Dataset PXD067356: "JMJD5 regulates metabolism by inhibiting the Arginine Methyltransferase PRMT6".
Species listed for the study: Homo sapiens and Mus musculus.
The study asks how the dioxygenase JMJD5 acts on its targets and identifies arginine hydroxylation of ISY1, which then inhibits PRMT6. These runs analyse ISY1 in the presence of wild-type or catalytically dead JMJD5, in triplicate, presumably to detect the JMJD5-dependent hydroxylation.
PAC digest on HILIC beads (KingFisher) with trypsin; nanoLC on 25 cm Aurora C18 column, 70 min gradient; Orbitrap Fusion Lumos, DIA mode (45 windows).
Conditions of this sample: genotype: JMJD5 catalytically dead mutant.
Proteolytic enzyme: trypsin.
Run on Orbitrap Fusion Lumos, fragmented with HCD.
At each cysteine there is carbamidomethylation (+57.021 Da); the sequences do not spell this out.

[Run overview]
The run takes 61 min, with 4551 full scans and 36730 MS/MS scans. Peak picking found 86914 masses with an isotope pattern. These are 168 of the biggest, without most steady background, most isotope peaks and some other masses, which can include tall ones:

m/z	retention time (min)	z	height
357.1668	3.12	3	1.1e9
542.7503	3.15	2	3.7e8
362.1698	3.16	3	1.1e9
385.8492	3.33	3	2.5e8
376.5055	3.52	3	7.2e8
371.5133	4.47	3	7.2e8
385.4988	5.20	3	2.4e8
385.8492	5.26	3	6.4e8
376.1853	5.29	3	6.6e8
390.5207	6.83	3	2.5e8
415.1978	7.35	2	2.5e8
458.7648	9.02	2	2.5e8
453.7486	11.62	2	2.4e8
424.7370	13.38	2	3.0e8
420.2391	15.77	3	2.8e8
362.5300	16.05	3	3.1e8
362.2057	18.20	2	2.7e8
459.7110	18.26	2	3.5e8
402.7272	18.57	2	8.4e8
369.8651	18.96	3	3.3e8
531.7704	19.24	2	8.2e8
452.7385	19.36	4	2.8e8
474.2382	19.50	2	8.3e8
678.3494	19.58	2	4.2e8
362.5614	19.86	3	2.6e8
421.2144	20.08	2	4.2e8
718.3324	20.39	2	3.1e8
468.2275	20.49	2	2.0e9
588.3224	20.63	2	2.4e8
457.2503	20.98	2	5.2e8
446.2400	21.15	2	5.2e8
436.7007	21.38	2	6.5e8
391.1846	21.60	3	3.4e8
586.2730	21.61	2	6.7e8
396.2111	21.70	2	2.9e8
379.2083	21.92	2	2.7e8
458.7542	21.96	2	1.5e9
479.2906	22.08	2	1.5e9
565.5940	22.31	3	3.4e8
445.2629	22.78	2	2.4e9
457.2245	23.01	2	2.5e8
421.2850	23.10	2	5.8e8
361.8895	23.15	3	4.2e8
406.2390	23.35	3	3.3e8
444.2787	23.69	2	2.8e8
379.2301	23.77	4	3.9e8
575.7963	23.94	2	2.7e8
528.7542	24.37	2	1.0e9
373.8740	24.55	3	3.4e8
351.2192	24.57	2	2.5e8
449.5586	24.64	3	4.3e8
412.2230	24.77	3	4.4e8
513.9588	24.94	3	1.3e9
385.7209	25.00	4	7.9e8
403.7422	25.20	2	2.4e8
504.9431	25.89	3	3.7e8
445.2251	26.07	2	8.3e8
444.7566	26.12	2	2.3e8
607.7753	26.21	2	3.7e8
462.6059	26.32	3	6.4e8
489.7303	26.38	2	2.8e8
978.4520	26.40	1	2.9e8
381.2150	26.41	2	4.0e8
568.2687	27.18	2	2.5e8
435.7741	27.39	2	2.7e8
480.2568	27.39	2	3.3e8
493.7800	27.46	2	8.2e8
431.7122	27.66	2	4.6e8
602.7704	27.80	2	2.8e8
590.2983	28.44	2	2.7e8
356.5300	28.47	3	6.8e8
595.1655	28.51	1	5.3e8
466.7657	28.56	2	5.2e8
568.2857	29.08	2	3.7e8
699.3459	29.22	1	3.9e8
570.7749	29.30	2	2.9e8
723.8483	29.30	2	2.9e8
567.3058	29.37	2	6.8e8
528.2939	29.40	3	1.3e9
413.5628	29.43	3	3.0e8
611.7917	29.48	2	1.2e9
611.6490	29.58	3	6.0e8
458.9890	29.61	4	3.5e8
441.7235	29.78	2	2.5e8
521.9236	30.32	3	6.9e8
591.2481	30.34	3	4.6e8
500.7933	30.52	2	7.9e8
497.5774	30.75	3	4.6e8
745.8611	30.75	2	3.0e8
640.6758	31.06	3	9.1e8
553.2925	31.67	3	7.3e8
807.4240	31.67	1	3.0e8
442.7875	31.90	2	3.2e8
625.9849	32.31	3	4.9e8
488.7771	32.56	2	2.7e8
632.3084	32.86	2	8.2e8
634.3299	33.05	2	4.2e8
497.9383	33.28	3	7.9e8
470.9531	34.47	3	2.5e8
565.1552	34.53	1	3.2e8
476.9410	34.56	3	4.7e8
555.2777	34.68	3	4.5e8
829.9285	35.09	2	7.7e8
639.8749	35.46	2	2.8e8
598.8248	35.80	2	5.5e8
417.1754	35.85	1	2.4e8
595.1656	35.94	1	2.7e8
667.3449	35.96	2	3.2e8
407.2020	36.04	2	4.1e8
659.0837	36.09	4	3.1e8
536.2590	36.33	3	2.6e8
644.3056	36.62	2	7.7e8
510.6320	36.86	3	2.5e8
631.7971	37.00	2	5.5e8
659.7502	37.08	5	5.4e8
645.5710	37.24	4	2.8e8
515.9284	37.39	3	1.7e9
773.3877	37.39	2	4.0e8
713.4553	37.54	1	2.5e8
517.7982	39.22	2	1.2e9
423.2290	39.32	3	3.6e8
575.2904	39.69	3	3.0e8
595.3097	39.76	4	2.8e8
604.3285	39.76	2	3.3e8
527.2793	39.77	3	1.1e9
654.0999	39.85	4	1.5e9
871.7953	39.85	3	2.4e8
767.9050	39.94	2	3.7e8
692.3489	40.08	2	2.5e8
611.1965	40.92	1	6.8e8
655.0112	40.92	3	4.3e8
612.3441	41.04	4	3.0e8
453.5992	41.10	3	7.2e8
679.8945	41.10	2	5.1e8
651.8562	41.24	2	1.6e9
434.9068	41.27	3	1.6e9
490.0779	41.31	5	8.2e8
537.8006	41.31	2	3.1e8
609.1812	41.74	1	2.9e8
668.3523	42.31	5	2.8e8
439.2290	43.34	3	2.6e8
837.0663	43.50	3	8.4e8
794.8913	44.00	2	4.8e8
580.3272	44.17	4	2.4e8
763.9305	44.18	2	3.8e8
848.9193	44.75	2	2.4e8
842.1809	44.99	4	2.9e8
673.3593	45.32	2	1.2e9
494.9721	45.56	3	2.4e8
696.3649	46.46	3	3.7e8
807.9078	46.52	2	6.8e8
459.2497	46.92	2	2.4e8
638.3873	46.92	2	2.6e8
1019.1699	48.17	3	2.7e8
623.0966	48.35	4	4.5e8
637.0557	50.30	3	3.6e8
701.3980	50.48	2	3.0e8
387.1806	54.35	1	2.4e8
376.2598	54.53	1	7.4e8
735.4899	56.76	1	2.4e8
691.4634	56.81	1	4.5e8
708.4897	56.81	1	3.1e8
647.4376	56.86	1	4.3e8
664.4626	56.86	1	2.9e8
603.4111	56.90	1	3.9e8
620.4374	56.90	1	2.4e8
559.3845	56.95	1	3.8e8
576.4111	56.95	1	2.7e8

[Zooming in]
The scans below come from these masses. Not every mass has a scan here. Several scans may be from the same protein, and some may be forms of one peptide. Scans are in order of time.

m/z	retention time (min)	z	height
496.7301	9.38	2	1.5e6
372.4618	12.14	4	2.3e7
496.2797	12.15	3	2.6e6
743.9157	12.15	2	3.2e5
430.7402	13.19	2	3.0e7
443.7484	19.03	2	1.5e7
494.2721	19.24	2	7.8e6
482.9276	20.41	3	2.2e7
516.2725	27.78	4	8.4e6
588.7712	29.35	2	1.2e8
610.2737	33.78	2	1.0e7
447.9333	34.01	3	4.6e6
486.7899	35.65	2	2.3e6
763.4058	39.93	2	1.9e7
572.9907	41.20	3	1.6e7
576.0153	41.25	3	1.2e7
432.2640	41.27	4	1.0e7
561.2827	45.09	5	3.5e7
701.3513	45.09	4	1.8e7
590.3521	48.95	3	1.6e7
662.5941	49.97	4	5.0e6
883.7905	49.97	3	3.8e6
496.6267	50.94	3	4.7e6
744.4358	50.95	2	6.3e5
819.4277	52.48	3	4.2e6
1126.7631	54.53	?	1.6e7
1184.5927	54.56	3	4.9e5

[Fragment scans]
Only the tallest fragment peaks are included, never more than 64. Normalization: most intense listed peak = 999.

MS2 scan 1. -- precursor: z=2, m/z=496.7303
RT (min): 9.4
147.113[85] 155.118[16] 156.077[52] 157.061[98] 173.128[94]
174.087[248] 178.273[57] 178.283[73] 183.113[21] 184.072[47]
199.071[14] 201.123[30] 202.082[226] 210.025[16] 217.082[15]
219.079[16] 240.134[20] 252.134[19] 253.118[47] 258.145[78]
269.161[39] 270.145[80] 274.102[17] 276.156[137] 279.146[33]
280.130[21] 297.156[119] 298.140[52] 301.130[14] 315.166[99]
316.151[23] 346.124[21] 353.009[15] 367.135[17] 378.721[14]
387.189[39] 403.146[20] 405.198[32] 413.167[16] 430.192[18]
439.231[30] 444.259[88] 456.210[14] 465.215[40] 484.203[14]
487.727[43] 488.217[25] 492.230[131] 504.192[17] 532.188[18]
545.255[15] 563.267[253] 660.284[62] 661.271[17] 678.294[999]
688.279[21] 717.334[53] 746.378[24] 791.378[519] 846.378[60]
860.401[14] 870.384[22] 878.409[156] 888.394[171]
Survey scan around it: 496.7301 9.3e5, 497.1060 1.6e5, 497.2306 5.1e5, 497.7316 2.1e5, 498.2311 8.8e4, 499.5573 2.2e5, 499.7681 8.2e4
Sequence: NSIDASEEK, 99%
Matched peaks: {"147.113": "y1", "276.156": "y2", "405.198": "y3", "492.230": "y4", "563.267": "y5", "678.294": "y6", "791.378": "y7", "878.409": "y8", "202.082": "b2", "315.166": "b3", "430.192": "b4", "258.145": "y2-18", "387.189": "y3-18", "545.255": "y5-18", "660.284": "y6-18", "661.271": "y6-17", "860.401": "y8-18", "184.072": "b2-18", "297.156": "b3-18", "298.140": "b3-17", "413.167": "b4-17", "484.203": "b5-17", "174.087": "a2", "487.727": "precursor-18(2+)", "488.217": "precursor-17(2+)", "173.128": "SI-28 internal", "183.113": "SI-18 internal", "199.071": "SE-18 internal", "201.123": "SI internal", "217.082": "SE internal", "274.102": "DAS internal", "316.151": "SID internal", "346.124": "SEE internal", "403.146": "DASE internal"}

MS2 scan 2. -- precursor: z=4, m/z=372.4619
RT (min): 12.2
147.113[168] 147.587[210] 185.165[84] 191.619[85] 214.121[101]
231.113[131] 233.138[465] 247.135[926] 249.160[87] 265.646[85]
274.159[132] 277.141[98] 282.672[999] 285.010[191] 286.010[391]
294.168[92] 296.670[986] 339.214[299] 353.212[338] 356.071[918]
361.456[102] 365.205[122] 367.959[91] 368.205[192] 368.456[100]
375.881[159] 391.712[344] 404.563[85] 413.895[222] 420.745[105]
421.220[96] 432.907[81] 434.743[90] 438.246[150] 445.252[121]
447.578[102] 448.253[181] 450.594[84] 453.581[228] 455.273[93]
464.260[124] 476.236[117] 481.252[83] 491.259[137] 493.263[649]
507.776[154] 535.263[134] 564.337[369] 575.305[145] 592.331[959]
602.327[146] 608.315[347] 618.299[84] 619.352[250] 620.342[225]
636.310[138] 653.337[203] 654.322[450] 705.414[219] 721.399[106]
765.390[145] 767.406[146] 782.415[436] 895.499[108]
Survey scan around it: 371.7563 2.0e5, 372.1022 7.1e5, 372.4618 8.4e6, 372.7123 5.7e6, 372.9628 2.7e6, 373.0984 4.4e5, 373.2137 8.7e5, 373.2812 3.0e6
Sequence: HRAQVIYTRNTK, 99%
Matched peaks: {"147.113": "y1", "619.352": "y5", "782.415": "y6", "391.712": "y6(2+)", "895.499": "y7", "448.253": "y7(2+)", "450.594": "y11(3+)", "294.168": "b2", "147.587": "b2(2+)", "365.205": "b3", "493.263": "b4", "247.135": "b4(2+)", "592.331": "b5", "296.670": "b5(2+)", "705.414": "b6", "353.212": "b6(2+)", "434.743": "b7(2+)", "375.881": "b9(3+)", "620.342": "b10(2+)", "413.895": "b10(3+)", "447.578": "b11(3+)", "602.327": "y5-17", "765.390": "y6-17", "277.141": "b2-17", "476.236": "b4-17", "575.305": "b5-17", "564.337": "a5", "367.959": "precursor-18(4+)", "368.205": "precursor-17(4+)", "421.220": "YTR internal", "455.273": "RAQV internal", "535.263": "YTRN internal", "368.456": "precursor-17(4+)+i"}

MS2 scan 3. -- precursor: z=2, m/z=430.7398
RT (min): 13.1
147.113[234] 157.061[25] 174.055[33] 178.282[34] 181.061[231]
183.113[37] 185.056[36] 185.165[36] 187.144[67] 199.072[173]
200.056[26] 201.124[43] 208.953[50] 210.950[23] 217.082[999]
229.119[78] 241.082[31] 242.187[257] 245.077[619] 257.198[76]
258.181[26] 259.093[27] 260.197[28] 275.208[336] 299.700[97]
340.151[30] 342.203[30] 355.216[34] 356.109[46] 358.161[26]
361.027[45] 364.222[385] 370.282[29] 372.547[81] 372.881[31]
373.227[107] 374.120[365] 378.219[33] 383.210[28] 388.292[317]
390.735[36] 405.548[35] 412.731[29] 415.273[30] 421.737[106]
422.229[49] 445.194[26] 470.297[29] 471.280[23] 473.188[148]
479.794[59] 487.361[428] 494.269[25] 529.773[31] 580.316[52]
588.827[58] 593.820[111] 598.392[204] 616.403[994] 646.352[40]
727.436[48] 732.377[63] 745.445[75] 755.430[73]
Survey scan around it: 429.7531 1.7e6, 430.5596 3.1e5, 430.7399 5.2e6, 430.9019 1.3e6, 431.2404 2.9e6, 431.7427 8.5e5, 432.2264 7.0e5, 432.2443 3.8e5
Sequence: DEEVLKK, 99%
Matched peaks: {"147.113": "y1", "275.208": "y2", "388.292": "y3", "487.361": "y4", "616.403": "y5", "745.445": "y6", "373.227": "y6(2+)", "245.077": "b2", "374.120": "b3", "473.188": "b4", "257.198": "y2-18", "258.181": "y2-17", "370.282": "y3-18", "598.392": "y5-18", "299.700": "y5-18(2+)", "727.436": "y6-18", "364.222": "y6-18(2+)", "356.109": "b3-18", "217.082": "a2", "445.194": "a4", "421.737": "precursor-18(2+)", "422.229": "precursor-17(2+)", "201.124": "EV-28 internal", "229.119": "EV internal", "241.082": "EE-18 internal", "242.187": "LK internal", "259.093": "EE internal", "340.151": "EEV-18 internal", "342.203": "EVL internal", "358.161": "EEV internal", "470.297": "EVLK internal"}

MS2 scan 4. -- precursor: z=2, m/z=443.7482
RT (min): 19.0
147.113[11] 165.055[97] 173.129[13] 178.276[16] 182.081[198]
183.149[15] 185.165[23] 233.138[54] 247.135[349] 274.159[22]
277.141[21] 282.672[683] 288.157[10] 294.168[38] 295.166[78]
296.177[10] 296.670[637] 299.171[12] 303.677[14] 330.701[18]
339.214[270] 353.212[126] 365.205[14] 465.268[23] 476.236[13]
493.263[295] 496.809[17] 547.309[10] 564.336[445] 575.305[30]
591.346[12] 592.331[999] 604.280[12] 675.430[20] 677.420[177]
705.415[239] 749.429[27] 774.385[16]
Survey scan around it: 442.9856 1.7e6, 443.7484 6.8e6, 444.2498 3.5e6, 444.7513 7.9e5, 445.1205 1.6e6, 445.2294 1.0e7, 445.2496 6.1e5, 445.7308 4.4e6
Compared with scan 2, this peptide measures about 600.34 Da lighter. Shared peaks include scan 2's b2, b3, b4, b4(2+), b5, b5(2+), b6 and b6(2+). Moved by the same mass: scan 2's y6 to 182.081 (y1 here), y7 to 295.166 (y2 here).
Sequence: HRAQVIY, 99%
Matched peaks: {"182.081": "y1", "295.166": "y2", "749.429": "y6", "294.168": "b2", "365.205": "b3", "493.263": "b4", "247.135": "b4(2+)", "592.331": "b5", "296.670": "b5(2+)", "705.415": "b6", "353.212": "b6(2+)", "277.141": "b2-17", "476.236": "b4-17", "575.305": "b5-17", "288.157": "b5-17(2+)", "465.268": "a4", "564.336": "a5", "677.420": "a6", "299.171": "AQV internal"}

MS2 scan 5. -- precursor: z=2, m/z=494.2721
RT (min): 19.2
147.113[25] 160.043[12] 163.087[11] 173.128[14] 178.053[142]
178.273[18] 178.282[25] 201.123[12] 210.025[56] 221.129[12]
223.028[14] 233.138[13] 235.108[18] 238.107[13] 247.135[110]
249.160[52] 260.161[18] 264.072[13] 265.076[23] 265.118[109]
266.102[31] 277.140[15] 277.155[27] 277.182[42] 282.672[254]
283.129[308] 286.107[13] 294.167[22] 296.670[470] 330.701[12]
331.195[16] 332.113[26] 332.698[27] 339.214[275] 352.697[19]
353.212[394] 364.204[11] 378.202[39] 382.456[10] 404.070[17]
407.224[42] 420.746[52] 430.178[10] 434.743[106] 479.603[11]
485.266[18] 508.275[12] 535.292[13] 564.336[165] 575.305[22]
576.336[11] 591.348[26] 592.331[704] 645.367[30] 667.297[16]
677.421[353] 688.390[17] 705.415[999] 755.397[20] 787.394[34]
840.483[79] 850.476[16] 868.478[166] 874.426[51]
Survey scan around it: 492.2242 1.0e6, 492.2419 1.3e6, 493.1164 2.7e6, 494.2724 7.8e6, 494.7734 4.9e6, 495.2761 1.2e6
Against scan 4, this peptide measures about 101.05 Da heavier. Recurring here: scan 4's b2, b4(2+), b5, b5(2+), b6 and b6(2+). Moved by the same mass: scan 4's y1 to 283.129 (y2 here), y6 to 850.476 (y7 here).
Sequence: HRAQVIYT, 99%
Matched peaks: {"283.129": "y2", "850.476": "y7", "294.167": "b2", "247.135": "b4(2+)", "592.331": "b5", "296.670": "b5(2+)", "705.415": "b6", "353.212": "b6(2+)", "868.478": "b7", "434.743": "b7(2+)", "265.118": "y2-18", "378.202": "y3-18", "277.140": "b2-17", "575.305": "b5-17", "688.390": "b6-17", "564.336": "a5", "677.421": "a6", "840.483": "a7", "485.266": "precursor-18(2+)", "249.160": "IY-28 internal", "277.155": "IY internal"}

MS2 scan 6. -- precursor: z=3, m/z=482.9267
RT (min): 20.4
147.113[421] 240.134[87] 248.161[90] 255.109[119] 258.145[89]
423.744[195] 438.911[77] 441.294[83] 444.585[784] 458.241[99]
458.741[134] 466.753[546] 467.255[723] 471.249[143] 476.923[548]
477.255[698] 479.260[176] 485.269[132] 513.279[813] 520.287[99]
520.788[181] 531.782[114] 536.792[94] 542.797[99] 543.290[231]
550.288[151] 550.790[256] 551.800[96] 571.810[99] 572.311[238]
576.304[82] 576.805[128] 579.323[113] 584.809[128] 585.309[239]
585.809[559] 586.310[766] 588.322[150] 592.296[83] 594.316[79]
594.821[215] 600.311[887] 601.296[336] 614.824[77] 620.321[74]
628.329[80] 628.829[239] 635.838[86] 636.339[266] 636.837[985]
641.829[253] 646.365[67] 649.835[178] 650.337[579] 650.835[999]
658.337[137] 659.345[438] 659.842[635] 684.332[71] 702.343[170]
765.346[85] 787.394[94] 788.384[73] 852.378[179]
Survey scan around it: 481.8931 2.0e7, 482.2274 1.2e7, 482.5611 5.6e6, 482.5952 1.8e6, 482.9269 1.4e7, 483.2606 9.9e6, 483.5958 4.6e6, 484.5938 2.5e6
Sequence: DRLSETVRQNTK, 99%
Matched peaks: {"147.113": "y1", "248.161": "y2", "646.365": "y5", "423.744": "y7(2+)", "531.782": "y9(2+)", "588.322": "y10(2+)", "444.585": "y11(3+)", "601.296": "b5", "702.343": "b6", "479.260": "b8(2+)", "543.290": "b9(2+)", "600.311": "b10(2+)", "650.835": "b11(2+)", "579.323": "y10-18(2+)", "255.109": "b2-17", "684.332": "b6-18", "641.829": "b11-18(2+)", "476.923": "precursor-18(3+)", "477.255": "precursor-17(3+)"}

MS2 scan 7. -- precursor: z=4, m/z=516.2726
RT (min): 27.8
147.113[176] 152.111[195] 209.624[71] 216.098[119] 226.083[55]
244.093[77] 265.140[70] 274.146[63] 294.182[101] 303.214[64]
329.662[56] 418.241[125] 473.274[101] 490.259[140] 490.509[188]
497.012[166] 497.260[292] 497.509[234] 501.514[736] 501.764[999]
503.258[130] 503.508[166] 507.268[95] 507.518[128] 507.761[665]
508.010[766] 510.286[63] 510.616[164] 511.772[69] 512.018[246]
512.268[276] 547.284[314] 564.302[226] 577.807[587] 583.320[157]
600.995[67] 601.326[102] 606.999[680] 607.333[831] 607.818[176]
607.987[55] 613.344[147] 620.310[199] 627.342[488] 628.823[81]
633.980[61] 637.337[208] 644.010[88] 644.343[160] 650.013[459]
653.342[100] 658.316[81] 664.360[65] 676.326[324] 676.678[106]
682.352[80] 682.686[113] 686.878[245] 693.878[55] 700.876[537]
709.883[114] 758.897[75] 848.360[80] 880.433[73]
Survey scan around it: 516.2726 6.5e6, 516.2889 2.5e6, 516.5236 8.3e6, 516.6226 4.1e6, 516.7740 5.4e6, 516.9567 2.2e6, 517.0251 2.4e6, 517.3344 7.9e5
Sequence: NEALIRRYQEIEEDRK, 99%
Matched peaks: {"147.113": "y1", "303.214": "y2", "152.111": "y2(2+)", "418.241": "y3", "209.624": "y3(2+)", "547.284": "y4", "274.146": "y4(2+)", "676.326": "y5", "583.320": "y13(3+)", "606.999": "y14(3+)", "650.013": "y15(3+)", "244.093": "b2", "637.337": "b10(2+)", "693.878": "b11(2+)", "880.433": "b14(2+)", "265.140": "y4-18(2+)", "658.316": "y5-18", "329.662": "y5-18(2+)", "226.083": "b2-18", "564.302": "b9-17(2+)", "628.823": "b10-17(2+)", "216.098": "a2", "511.772": "precursor-18(4+)", "512.018": "precursor-17(4+)", "512.268": "precursor-17(4+)+i", "607.333": "y14(3+)+i"}

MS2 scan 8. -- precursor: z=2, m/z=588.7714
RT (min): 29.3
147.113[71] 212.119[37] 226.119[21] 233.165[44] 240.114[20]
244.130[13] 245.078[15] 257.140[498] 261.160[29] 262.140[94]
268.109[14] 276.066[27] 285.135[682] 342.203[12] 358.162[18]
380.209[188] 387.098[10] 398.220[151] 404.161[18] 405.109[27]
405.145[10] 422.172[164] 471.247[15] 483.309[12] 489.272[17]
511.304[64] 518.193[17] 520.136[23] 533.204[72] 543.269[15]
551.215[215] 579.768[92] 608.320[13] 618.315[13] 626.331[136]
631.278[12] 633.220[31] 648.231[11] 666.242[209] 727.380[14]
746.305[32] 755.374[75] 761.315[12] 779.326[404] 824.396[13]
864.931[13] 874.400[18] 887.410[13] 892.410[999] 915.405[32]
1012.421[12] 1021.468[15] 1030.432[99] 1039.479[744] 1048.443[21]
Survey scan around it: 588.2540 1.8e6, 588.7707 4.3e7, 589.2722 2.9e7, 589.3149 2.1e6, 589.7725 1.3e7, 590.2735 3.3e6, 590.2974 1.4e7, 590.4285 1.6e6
Sequence: HFILDECDK, 99%
Matched peaks: {"147.113": "y1", "262.140": "y2", "422.172": "y3", "551.215": "y4", "666.242": "y5", "779.326": "y6", "892.410": "y7", "1039.479": "y8", "285.135": "b2", "398.220": "b3", "511.304": "b4", "626.331": "b5", "755.374": "b6", "915.405": "b7", "1030.432": "b8", "244.130": "y2-18", "404.161": "y3-18", "405.145": "y3-17", "533.204": "y4-18", "648.231": "y5-18", "761.315": "y6-18", "874.400": "y7-18", "1021.468": "y8-18", "380.209": "b3-18", "608.320": "b5-18", "1012.421": "b8-18", "257.140": "a2", "483.309": "a4", "727.380": "a6", "887.410": "a7", "579.768": "precursor-18(2+)", "233.165": "FI-28 internal", "245.078": "DE internal", "261.160": "FI internal", "276.066": "CD internal", "342.203": "ILD internal", "358.162": "LDE internal", "387.098": "DEC-18 internal", "405.109": "DEC internal", "471.247": "ILDE internal", "489.272": "FILD internal", "518.193": "LDEC internal", "520.136": "DECD internal"}

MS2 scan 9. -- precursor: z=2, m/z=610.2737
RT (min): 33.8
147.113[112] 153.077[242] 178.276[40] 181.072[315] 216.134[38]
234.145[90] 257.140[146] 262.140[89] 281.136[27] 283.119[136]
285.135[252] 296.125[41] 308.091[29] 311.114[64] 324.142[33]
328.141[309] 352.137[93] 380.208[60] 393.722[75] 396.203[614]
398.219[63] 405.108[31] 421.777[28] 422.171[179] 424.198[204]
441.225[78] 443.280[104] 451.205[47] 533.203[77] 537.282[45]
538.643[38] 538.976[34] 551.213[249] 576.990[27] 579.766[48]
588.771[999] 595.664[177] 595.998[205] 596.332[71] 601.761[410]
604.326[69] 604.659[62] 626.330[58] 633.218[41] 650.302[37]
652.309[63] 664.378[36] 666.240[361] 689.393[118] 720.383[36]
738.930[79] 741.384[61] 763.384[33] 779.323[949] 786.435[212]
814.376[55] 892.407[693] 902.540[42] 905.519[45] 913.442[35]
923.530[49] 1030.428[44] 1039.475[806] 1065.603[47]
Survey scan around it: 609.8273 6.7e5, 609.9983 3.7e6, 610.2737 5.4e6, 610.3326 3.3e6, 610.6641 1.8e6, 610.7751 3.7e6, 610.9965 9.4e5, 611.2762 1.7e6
Relative to scan 8, the neutral mass is about 43.00 Da heavier. Shared peaks include scan 8's y1, y2, y3, y4, y5, y6, y7 and y8. Moved by the same mass: scan 8's b2 to 328.141, b3 to 441.225.
Sequence: (carb)-HFILDECDK, 90%
Matched peaks: {"147.113": "y1", "262.140": "y2", "422.171": "y3", "551.213": "y4", "666.240": "y5", "779.323": "y6", "892.407": "y7", "1039.475": "y8", "181.072": "b1", "328.141": "b2", "441.225": "b3", "533.203": "y4-18", "153.077": "a1", "601.761": "precursor-17(2+)", "405.108": "DEC internal"}

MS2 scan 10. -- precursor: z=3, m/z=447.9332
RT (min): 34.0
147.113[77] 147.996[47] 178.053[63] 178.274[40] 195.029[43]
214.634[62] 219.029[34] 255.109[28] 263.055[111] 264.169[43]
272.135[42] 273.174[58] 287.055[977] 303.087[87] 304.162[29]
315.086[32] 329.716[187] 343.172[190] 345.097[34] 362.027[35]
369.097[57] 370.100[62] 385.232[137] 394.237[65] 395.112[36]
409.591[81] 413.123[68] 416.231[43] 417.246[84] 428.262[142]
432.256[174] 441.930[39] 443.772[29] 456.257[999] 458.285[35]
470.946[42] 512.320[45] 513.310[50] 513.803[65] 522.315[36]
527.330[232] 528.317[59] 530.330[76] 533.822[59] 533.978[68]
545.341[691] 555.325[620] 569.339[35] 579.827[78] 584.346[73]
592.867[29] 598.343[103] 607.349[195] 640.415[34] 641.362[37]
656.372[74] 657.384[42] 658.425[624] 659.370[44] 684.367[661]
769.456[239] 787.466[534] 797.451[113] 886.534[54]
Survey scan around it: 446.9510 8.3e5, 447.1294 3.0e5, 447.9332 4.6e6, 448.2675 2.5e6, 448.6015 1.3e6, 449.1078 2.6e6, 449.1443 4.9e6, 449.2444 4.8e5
Sequence: DRALVELLREK, 99%
Matched peaks: {"147.113": "y1", "432.256": "y3", "545.341": "y4", "273.174": "y4(2+)", "658.425": "y5", "329.716": "y5(2+)", "787.466": "y6", "394.237": "y6(2+)", "886.534": "y7", "443.772": "y7(2+)", "409.591": "y10(3+)", "272.135": "b2", "343.172": "b3", "456.257": "b4", "555.325": "b5", "684.367": "b6", "797.451": "b7", "533.822": "b9(2+)", "598.343": "b10(2+)", "527.330": "y4-18", "528.317": "y4-17", "264.169": "y4-18(2+)", "640.415": "y5-18", "769.456": "y6-18", "385.232": "y6-18(2+)", "255.109": "b2-17", "428.262": "a4", "656.372": "a6", "441.930": "precursor-18(3+)", "512.320": "ELLR internal"}

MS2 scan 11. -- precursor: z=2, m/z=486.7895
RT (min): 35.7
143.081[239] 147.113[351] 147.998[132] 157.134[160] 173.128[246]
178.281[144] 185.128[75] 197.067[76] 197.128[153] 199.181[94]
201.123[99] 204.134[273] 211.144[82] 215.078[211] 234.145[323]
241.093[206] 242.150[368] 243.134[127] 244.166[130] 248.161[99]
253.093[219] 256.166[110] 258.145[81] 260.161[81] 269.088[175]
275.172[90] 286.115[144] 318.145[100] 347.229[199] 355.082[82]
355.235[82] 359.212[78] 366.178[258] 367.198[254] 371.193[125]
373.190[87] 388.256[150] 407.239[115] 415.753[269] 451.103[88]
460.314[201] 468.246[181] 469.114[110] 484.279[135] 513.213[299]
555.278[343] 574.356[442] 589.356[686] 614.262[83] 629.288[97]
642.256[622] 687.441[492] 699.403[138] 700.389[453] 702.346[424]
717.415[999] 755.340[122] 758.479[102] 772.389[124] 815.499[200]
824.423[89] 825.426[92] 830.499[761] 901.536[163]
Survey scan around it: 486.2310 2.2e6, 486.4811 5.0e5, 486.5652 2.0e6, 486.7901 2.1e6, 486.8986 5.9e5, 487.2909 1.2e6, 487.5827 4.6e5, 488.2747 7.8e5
Sequence: AALQELLSK, 99%
Matched peaks: {"147.113": "y1", "234.145": "y2", "347.229": "y3", "460.314": "y4", "589.356": "y5", "717.415": "y6", "359.212": "y6(2+)", "830.499": "y7", "415.753": "y7(2+)", "901.536": "y8", "143.081": "b2", "256.166": "b3", "699.403": "y6-18", "700.389": "y6-17", "407.239": "y7-17(2+)", "367.198": "b4-17", "371.193": "LQE internal", "484.279": "LQEL internal"}

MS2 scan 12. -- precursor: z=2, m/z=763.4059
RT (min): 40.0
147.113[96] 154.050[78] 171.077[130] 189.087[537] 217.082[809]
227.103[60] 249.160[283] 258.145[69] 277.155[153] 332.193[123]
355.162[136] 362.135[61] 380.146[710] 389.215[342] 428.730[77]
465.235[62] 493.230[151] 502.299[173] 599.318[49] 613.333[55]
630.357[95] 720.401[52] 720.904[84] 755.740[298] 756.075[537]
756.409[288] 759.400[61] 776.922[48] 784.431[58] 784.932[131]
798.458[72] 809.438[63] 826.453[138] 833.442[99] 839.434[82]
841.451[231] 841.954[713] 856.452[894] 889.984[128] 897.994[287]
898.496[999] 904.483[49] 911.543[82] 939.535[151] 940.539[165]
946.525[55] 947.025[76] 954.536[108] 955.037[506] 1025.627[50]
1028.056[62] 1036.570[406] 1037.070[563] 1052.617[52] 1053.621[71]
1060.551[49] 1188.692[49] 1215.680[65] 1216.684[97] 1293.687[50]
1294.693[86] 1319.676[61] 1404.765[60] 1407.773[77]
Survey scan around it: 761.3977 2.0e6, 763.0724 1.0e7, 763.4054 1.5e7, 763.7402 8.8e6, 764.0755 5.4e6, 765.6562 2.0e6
Sequence: no peptide assigned
Part of the spectrum fits: SEYLLNQNLRSIPEQLGGQK [z=3] - y1 147.113, b2 217.082, y3 332.193, b3 380.146, y4 389.215, b4 493.230, y5 502.299, y6 630.357, y7 759.400, y8 856.452

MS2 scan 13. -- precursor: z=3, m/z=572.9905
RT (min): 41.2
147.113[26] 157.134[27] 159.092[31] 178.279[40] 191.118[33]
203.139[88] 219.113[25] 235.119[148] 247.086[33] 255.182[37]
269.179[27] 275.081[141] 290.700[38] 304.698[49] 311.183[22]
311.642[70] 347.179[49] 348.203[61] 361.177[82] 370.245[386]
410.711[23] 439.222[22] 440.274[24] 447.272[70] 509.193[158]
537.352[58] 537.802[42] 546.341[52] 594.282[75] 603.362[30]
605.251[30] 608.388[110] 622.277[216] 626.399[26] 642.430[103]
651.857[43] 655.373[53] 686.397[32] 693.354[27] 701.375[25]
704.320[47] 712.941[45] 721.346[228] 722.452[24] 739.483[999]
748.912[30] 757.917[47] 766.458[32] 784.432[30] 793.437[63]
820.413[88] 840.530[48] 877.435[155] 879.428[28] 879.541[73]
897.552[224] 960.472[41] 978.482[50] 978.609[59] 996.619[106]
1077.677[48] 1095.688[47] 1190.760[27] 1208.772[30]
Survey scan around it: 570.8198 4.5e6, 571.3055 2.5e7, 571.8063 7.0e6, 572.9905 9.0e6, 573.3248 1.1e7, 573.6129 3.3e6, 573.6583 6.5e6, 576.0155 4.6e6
Sequence: NCPHIVVGTPGRILAL, 99%
Matched peaks: {"203.139": "y2", "642.430": "y6", "739.483": "y7", "370.245": "y7(2+)", "840.530": "y8", "897.552": "y9", "996.619": "y10", "1095.688": "y11", "1208.772": "y12", "275.081": "b2", "509.193": "b4", "622.277": "b5", "311.642": "b5(2+)", "721.346": "b6", "361.177": "b6(2+)", "820.413": "b7", "410.711": "b7(2+)", "877.435": "b8", "439.222": "b8(2+)", "978.482": "b9", "701.375": "b13(2+)", "757.917": "b14(2+)", "793.437": "b15(2+)", "722.452": "y7-17", "879.541": "y9-18", "440.274": "y9-18(2+)", "978.609": "y10-18", "1077.677": "y11-18", "1190.760": "y12-18", "712.941": "y14-18(2+)", "605.251": "b5-17", "704.320": "b6-17", "960.472": "b9-18", "748.912": "b14-18(2+)", "784.432": "b15-18(2+)", "247.086": "a2", "594.282": "a5", "693.354": "a6", "235.119": "PH internal", "311.183": "PGR internal", "348.203": "PHI internal", "447.272": "PHIV internal", "537.352": "PGRIL internal", "546.341": "PHIVV internal", "603.362": "PHIVVG internal", "608.388": "PGRILA internal"}

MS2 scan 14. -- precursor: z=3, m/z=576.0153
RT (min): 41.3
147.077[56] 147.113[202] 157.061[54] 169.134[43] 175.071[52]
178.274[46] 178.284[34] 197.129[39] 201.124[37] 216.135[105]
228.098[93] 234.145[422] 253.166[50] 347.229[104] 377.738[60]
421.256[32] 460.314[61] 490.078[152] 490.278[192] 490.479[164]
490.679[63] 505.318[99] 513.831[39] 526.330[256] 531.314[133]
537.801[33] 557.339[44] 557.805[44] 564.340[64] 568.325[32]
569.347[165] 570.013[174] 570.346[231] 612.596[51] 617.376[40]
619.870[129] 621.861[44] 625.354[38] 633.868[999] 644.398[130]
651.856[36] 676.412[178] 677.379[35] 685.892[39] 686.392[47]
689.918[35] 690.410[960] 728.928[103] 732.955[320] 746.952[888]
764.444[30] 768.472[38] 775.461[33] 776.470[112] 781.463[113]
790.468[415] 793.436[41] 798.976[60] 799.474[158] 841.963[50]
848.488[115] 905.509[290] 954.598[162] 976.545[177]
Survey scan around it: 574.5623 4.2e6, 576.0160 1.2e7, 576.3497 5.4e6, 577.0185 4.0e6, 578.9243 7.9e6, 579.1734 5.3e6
Relative to scan 11, this peptide measures about 753.46 Da heavier. The peaks in common include that scan's y1, y2, y3 and y4.
Sequence: IRGSLARAALQELLSK, 99%
Matched peaks: {"147.113": "y1", "234.145": "y2", "347.229": "y3", "460.314": "y4", "728.928": "y14(2+)", "377.738": "b7(2+)", "505.318": "b10(2+)", "569.347": "b11(2+)", "633.868": "b12(2+)", "690.410": "b13(2+)", "746.952": "b14(2+)", "790.468": "b15(2+)", "216.135": "y2-18", "253.166": "b2-17", "625.354": "b12-17(2+)", "781.463": "b15-18(2+)", "570.013": "precursor-18(3+)", "570.346": "precursor-17(3+)", "201.124": "SL internal"}

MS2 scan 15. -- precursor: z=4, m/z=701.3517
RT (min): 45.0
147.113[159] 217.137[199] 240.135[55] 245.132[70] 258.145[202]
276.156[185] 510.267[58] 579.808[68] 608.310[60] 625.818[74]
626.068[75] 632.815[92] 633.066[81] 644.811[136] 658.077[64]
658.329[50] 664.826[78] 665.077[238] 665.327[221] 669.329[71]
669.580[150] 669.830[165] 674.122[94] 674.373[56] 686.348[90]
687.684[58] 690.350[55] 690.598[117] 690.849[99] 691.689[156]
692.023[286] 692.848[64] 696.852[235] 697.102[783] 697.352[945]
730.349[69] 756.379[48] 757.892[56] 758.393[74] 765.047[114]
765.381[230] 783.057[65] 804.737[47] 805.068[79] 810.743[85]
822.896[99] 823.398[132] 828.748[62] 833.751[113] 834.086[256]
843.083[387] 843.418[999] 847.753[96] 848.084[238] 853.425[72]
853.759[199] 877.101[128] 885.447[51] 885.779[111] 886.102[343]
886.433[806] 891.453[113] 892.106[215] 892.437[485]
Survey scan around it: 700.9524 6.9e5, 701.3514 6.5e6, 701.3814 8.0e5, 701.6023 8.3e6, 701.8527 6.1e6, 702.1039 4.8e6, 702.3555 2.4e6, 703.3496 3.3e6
Sequence: MLEQLDMRRDVQEIFRMTPHEK, 90%
Matched peaks: {"147.113": "y1", "276.156": "y2", "510.267": "y4", "579.808": "y9(2+)", "757.892": "y12(2+)", "691.689": "y16(3+)", "853.425": "y20(3+)", "245.132": "b2", "730.349": "b6", "644.811": "b10(2+)", "822.896": "b13(2+)", "687.684": "b16(3+)", "765.047": "b18(3+)", "843.083": "b20(3+)", "886.102": "b21(3+)", "258.145": "y2-18", "217.137": "a2", "696.852": "precursor-18(4+)", "697.102": "precursor-17(4+)", "692.023": "y16(3+)+i", "697.352": "precursor-17(4+)+i", "758.393": "y12(2+)+i", "765.381": "b18(3+)+i", "823.398": "b13(2+)+i", "843.418": "b20(3+)+i", "853.759": "y20(3+)+i", "886.433": "b21(3+)+i"}

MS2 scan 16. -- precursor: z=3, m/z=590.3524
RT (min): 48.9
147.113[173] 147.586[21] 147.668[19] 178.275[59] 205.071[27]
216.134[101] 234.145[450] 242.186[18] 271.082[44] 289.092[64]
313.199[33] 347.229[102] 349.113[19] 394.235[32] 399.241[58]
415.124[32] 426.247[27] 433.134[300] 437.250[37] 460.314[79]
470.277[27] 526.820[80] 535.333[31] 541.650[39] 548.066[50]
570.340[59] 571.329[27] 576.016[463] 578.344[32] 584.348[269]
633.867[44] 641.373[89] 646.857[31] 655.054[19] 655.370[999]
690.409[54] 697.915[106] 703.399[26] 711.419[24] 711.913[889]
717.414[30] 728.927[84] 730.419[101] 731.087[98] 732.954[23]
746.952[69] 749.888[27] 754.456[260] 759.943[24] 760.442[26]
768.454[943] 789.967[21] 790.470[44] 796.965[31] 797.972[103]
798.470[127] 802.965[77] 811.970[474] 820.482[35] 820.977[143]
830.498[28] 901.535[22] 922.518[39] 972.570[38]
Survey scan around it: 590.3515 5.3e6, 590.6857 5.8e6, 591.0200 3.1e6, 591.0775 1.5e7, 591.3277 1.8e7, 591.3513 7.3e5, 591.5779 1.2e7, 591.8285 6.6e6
Against scan 14, the neutral mass is about 43.01 Da heavier. Recurring here: that scan's y1, y2, y3, y4 and y14(2+). Shifted by that mass, divided by the ion's charge: scan 14's b7(2+) to 399.241, b10(2+) to 526.820, b12(2+) to 655.370, b13(2+) to 711.913, b14(2+) to 768.454.
Sequence: (carb)-IRGSLARAALQELLSK, 65% / other, 35%
Matched peaks: {"147.113": "y1", "234.145": "y2", "347.229": "y3", "460.314": "y4", "717.414": "y6", "830.498": "y7", "901.535": "y8", "972.570": "y9", "728.927": "y14(2+)", "313.199": "b2", "570.340": "b5", "641.373": "b6", "399.241": "b7(2+)", "470.277": "b9(2+)", "526.820": "b10(2+)", "655.370": "b12(2+)", "711.913": "b13(2+)", "768.454": "b14(2+)", "811.970": "b15(2+)", "216.134": "y2-18", "797.972": "y15-18(2+)", "798.470": "y15-17(2+)", "426.247": "b8-17(2+)", "922.518": "b9-17", "646.857": "b12-17(2+)", "703.399": "b13-17(2+)", "759.943": "b14-17(2+)", "802.965": "b15-18(2+)", "584.348": "precursor-18(3+)", "760.442": "b14-17(2+)+i"}

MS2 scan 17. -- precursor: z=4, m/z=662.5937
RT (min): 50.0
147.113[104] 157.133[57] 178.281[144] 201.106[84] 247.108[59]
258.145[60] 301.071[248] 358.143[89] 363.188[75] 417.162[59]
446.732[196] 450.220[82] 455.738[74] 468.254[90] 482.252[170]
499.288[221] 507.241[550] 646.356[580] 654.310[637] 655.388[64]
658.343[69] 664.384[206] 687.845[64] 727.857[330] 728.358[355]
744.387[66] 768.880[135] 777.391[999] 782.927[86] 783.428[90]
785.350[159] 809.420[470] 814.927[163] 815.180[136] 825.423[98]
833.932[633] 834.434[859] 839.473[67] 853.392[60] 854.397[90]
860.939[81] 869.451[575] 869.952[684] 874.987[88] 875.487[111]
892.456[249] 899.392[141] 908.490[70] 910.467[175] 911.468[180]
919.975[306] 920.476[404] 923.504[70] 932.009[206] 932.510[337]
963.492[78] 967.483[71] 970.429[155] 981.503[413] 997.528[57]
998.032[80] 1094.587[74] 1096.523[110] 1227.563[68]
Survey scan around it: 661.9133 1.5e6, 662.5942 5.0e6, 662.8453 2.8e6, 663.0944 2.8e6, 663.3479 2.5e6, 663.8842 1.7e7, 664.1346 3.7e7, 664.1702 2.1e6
Sequence: KQEIFYTAIVNRTIANMFGSSEK, 99%
Matched peaks: {"147.113": "y1", "363.188": "y3", "450.220": "y4", "507.241": "y5", "654.310": "y6", "785.350": "y7", "899.392": "y8", "970.429": "y9", "727.857": "y13(2+)", "777.391": "y14(2+)", "833.932": "y15(2+)", "869.451": "y16(2+)", "919.975": "y17(2+)", "499.288": "b4", "646.356": "b5", "809.420": "b6", "910.467": "b7", "455.738": "b7(2+)", "981.503": "b8", "1094.587": "b9", "782.927": "b13(2+)", "839.473": "b14(2+)", "874.987": "b15(2+)", "932.009": "b16(2+)", "997.528": "b17(2+)", "258.145": "y2-18", "768.880": "y14-17(2+)", "825.423": "y15-17(2+)", "860.939": "y16-17(2+)", "911.468": "y17-17(2+)", "892.456": "b7-18", "446.732": "b7-18(2+)", "963.492": "b8-18", "923.504": "b16-17(2+)", "658.343": "precursor-17(4+)", "728.358": "y13(2+)+i", "783.428": "b13(2+)+i", "834.434": "y15(2+)+i", "869.952": "y16(2+)+i", "875.487": "b15(2+)+i", "920.476": "y17(2+)+i", "932.510": "b16(2+)+i", "998.032": "b17(2+)+i"}

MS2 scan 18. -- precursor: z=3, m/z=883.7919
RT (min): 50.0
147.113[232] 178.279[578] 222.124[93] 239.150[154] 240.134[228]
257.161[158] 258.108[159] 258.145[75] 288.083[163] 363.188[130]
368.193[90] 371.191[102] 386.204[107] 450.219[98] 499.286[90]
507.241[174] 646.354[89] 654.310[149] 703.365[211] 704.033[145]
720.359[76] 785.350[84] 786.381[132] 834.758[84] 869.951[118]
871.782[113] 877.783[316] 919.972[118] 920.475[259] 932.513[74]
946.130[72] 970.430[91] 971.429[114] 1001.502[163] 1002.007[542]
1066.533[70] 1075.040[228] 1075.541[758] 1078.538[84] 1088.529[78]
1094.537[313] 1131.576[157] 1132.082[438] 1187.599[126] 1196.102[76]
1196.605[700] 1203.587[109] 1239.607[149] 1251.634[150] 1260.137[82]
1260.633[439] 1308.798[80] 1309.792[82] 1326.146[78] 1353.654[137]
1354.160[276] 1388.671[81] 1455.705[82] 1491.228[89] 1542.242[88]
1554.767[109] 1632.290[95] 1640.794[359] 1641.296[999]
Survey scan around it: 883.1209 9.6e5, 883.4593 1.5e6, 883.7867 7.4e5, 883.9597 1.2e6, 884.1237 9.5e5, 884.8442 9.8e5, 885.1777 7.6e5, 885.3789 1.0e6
Sequence: KQEIFYTAIVNRTIANMFGSSEK via the M+2 peak, 90%
Matched peaks: {"147.113": "y1", "363.188": "y3", "450.219": "y4", "507.241": "y5", "654.310": "y6", "785.350": "y7", "970.430": "y9", "919.972": "y17(2+)", "1001.502": "y18(2+)", "1075.040": "y19(2+)", "1131.576": "y20(2+)", "1196.102": "y21(2+)", "1260.137": "y22(2+)", "257.161": "b2", "386.204": "b3", "499.286": "b4", "646.354": "b5", "258.145": "y2-18", "1066.533": "y19-17(2+)", "1187.599": "y21-17(2+)", "239.150": "b2-18", "240.134": "b2-17", "368.193": "b3-18", "371.191": "QEI internal", "920.475": "y17(2+)+i", "971.429": "y9+i", "1002.007": "y18(2+)+i", "1075.541": "y19(2+)+i", "1132.082": "y20(2+)+i", "1196.605": "y21(2+)+i", "1260.633": "y22(2+)+i"}

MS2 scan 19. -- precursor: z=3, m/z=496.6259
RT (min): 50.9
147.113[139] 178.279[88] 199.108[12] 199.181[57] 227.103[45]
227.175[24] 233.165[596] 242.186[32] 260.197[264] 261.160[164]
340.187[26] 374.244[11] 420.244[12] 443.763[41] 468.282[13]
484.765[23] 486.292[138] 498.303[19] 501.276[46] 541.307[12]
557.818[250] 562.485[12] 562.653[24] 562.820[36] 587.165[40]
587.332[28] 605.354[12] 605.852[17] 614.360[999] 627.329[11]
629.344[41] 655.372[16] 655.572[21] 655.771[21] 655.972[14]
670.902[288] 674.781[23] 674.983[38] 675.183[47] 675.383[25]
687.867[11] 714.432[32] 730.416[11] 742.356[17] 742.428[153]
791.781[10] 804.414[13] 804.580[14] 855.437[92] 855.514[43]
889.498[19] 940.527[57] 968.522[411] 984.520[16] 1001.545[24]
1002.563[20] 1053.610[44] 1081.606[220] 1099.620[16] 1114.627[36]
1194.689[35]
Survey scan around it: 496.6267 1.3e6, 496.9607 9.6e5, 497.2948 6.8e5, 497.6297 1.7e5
Sequence: FLILDRMLPELK, 99%
Matched peaks: {"147.113": "y1", "260.197": "y2", "486.292": "y4", "730.416": "y6", "443.763": "y7(2+)", "1001.545": "y8", "501.276": "y8(2+)", "1114.627": "y9", "557.818": "y9(2+)", "614.360": "y10(2+)", "670.902": "y11(2+)", "261.160": "b2", "374.244": "b3", "889.498": "b7", "242.186": "y2-18", "468.282": "y4-18", "984.520": "y8-17", "605.354": "y10-18(2+)", "605.852": "y10-17(2+)", "233.165": "a2", "199.108": "PE-28 internal", "199.181": "LI-28 internal", "227.103": "PE internal", "227.175": "LI internal", "340.187": "LPE internal", "498.303": "ILDR internal"}

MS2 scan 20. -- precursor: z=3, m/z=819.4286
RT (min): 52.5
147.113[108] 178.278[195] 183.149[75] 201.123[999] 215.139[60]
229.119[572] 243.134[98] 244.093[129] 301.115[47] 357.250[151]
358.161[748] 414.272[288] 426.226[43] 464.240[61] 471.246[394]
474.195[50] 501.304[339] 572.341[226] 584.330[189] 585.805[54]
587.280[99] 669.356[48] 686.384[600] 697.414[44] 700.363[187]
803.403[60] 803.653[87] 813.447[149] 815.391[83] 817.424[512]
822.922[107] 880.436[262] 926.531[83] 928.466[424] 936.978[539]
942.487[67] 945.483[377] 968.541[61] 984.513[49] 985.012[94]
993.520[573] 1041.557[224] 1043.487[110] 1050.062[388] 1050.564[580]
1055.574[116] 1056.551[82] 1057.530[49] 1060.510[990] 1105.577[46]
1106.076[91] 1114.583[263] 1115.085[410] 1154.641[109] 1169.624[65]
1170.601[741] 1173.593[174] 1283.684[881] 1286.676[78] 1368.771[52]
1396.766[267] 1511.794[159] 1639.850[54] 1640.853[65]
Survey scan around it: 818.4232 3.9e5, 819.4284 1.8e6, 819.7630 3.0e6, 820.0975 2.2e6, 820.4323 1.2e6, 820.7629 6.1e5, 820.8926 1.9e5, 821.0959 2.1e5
Sequence: DLELLLDRSDLIDQMNASGPIK, 99%
Matched peaks: {"147.113": "y1", "357.250": "y3", "414.272": "y4", "501.304": "y5", "572.341": "y6", "686.384": "y7", "817.424": "y8", "945.483": "y9", "1060.510": "y10", "1173.593": "y11", "1286.676": "y12", "822.922": "y15(2+)", "880.436": "y16(2+)", "936.978": "y17(2+)", "993.520": "y18(2+)", "1050.062": "y19(2+)", "1114.583": "y20(2+)", "229.119": "b2", "358.161": "b3", "471.246": "b4", "584.330": "b5", "697.414": "b6", "968.541": "b8", "1055.574": "b9", "1170.601": "b10", "585.805": "b10(2+)", "1283.684": "b11", "1396.766": "b12", "1511.794": "b13", "1639.850": "b14", "669.356": "y7-17", "464.240": "y9-18(2+)", "1043.487": "y10-17", "984.513": "y18-18(2+)", "985.012": "y18-17(2+)", "1041.557": "y19-17(2+)", "1105.577": "y20-18(2+)", "1106.076": "y20-17(2+)", "201.123": "a2", "1368.771": "a12", "215.139": "LE-28 internal", "243.134": "LE internal", "244.093": "DQ internal", "474.195": "DRSD internal", "1050.564": "y19(2+)+i", "1115.085": "y20(2+)+i", "1640.853": "b14+i"}

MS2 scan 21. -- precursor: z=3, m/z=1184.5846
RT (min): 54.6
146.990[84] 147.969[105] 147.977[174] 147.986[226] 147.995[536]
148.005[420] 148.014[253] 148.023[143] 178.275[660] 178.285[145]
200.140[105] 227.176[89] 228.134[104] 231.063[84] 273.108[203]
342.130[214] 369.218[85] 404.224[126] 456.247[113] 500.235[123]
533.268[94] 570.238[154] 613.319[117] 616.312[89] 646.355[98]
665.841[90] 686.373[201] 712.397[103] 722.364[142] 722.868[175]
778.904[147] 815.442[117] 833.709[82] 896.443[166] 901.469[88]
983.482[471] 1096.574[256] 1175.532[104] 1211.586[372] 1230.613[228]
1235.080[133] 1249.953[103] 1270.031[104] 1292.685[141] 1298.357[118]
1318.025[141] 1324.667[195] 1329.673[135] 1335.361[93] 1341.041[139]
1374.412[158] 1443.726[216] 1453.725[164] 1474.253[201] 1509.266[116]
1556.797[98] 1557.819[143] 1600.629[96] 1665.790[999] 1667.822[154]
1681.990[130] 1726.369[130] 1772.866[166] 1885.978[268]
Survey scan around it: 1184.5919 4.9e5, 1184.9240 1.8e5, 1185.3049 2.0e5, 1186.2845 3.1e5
Sequence: ILNDVQDRFEVNISELPDEIDISSYIEQTR via the M+1 peak, 85% / other, 15%
Matched peaks: {"404.224": "y3", "533.268": "y4", "646.355": "y5", "896.443": "y7", "983.482": "y8", "1096.574": "y9", "1211.586": "y10", "1324.667": "y11", "1453.725": "y12", "1665.790": "y14", "227.176": "b2", "456.247": "b4", "1230.613": "b10", "1329.673": "b11", "1443.726": "b12", "722.364": "b12(2+)", "1556.797": "b13", "778.904": "b13(2+)", "1772.866": "b15", "1885.978": "b16", "342.130": "PDE internal", "570.238": "PDEID internal", "722.868": "b12(2+)+i"}

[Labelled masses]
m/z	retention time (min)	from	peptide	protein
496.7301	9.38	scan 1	NSIDASEEK	HELLS
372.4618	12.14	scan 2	HRAQVIYTRNTK	RPS25
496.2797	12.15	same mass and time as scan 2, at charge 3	HRAQVIYTRNTK	RPS25
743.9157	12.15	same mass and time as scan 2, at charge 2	HRAQVIYTRNTK	RPS25
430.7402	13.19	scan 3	DEEVLKK	DDX39B (or a close relative)
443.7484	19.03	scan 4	HRAQVIY	RPS25
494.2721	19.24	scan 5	HRAQVIYT	RPS25
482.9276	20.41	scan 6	DRLSETVRQNTK	HELLS
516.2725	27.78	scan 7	NEALIRRYQEIEEDRK	CCDC9
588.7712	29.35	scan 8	HFILDECDK	DDX39B
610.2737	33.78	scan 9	(carb)-HFILDECDK	DDX39B
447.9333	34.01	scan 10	DRALVELLREK	ARHGEF2
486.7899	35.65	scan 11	AALQELLSK	RPS25
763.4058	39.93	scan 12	unassigned	-
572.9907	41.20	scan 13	NCPHIVVGTPGRILAL	DDX39B
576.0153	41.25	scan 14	IRGSLARAALQELLSK	RPS25
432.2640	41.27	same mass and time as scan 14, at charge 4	IRGSLARAALQELLSK	RPS25
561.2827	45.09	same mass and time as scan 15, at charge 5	MLEQLDMRRDVQEIFRMTPHEK	DDX39B
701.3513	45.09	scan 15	MLEQLDMRRDVQEIFRMTPHEK	DDX39B
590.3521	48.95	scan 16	(carb)-IRGSLARAALQELLSK (uncertain)	RPS25, if the peptide is right
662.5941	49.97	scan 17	KQEIFYTAIVNRTIANMFGSSEK	HELLS
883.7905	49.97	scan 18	KQEIFYTAIVNRTIANMFGSSEK via the M+2 peak	HELLS
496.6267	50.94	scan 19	FLILDRMLPELK	HELLS
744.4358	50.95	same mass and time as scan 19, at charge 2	FLILDRMLPELK	HELLS
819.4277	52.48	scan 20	DLELLLDRSDLIDQMNASGPIK	HELLS
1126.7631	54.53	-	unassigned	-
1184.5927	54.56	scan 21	ILNDVQDRFEVNISELPDEIDISSYIEQTR via the M+1 peak	DDX39B

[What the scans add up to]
- Scans 1, 6, 17, 18, 19 and 20: 5 peptides of Lymphoid-specific helicase (HELLS, Q9NRZ9). These scans cover residues 114-122, 185-196, 475-497, 601-612 and 796-817 of its 838 residues.
- Scans 2, 4, 5, 11 and 14: 5 peptides of Small ribosomal subunit protein eS25 (RPS25, P62851). These scans cover residues 79-94 and 103-114 of its 125 residues. Scan 16 may belong here too.
- Scans 3, 8, 9, 13, 15 and 21: 5 peptides of Spliceosome RNA helicase DDX39B (DDX39B, Q13838). These scans cover residues 157-179, 192-222 and 399-428 of its 428 residues. 1 of the peptides could also come from a close relative.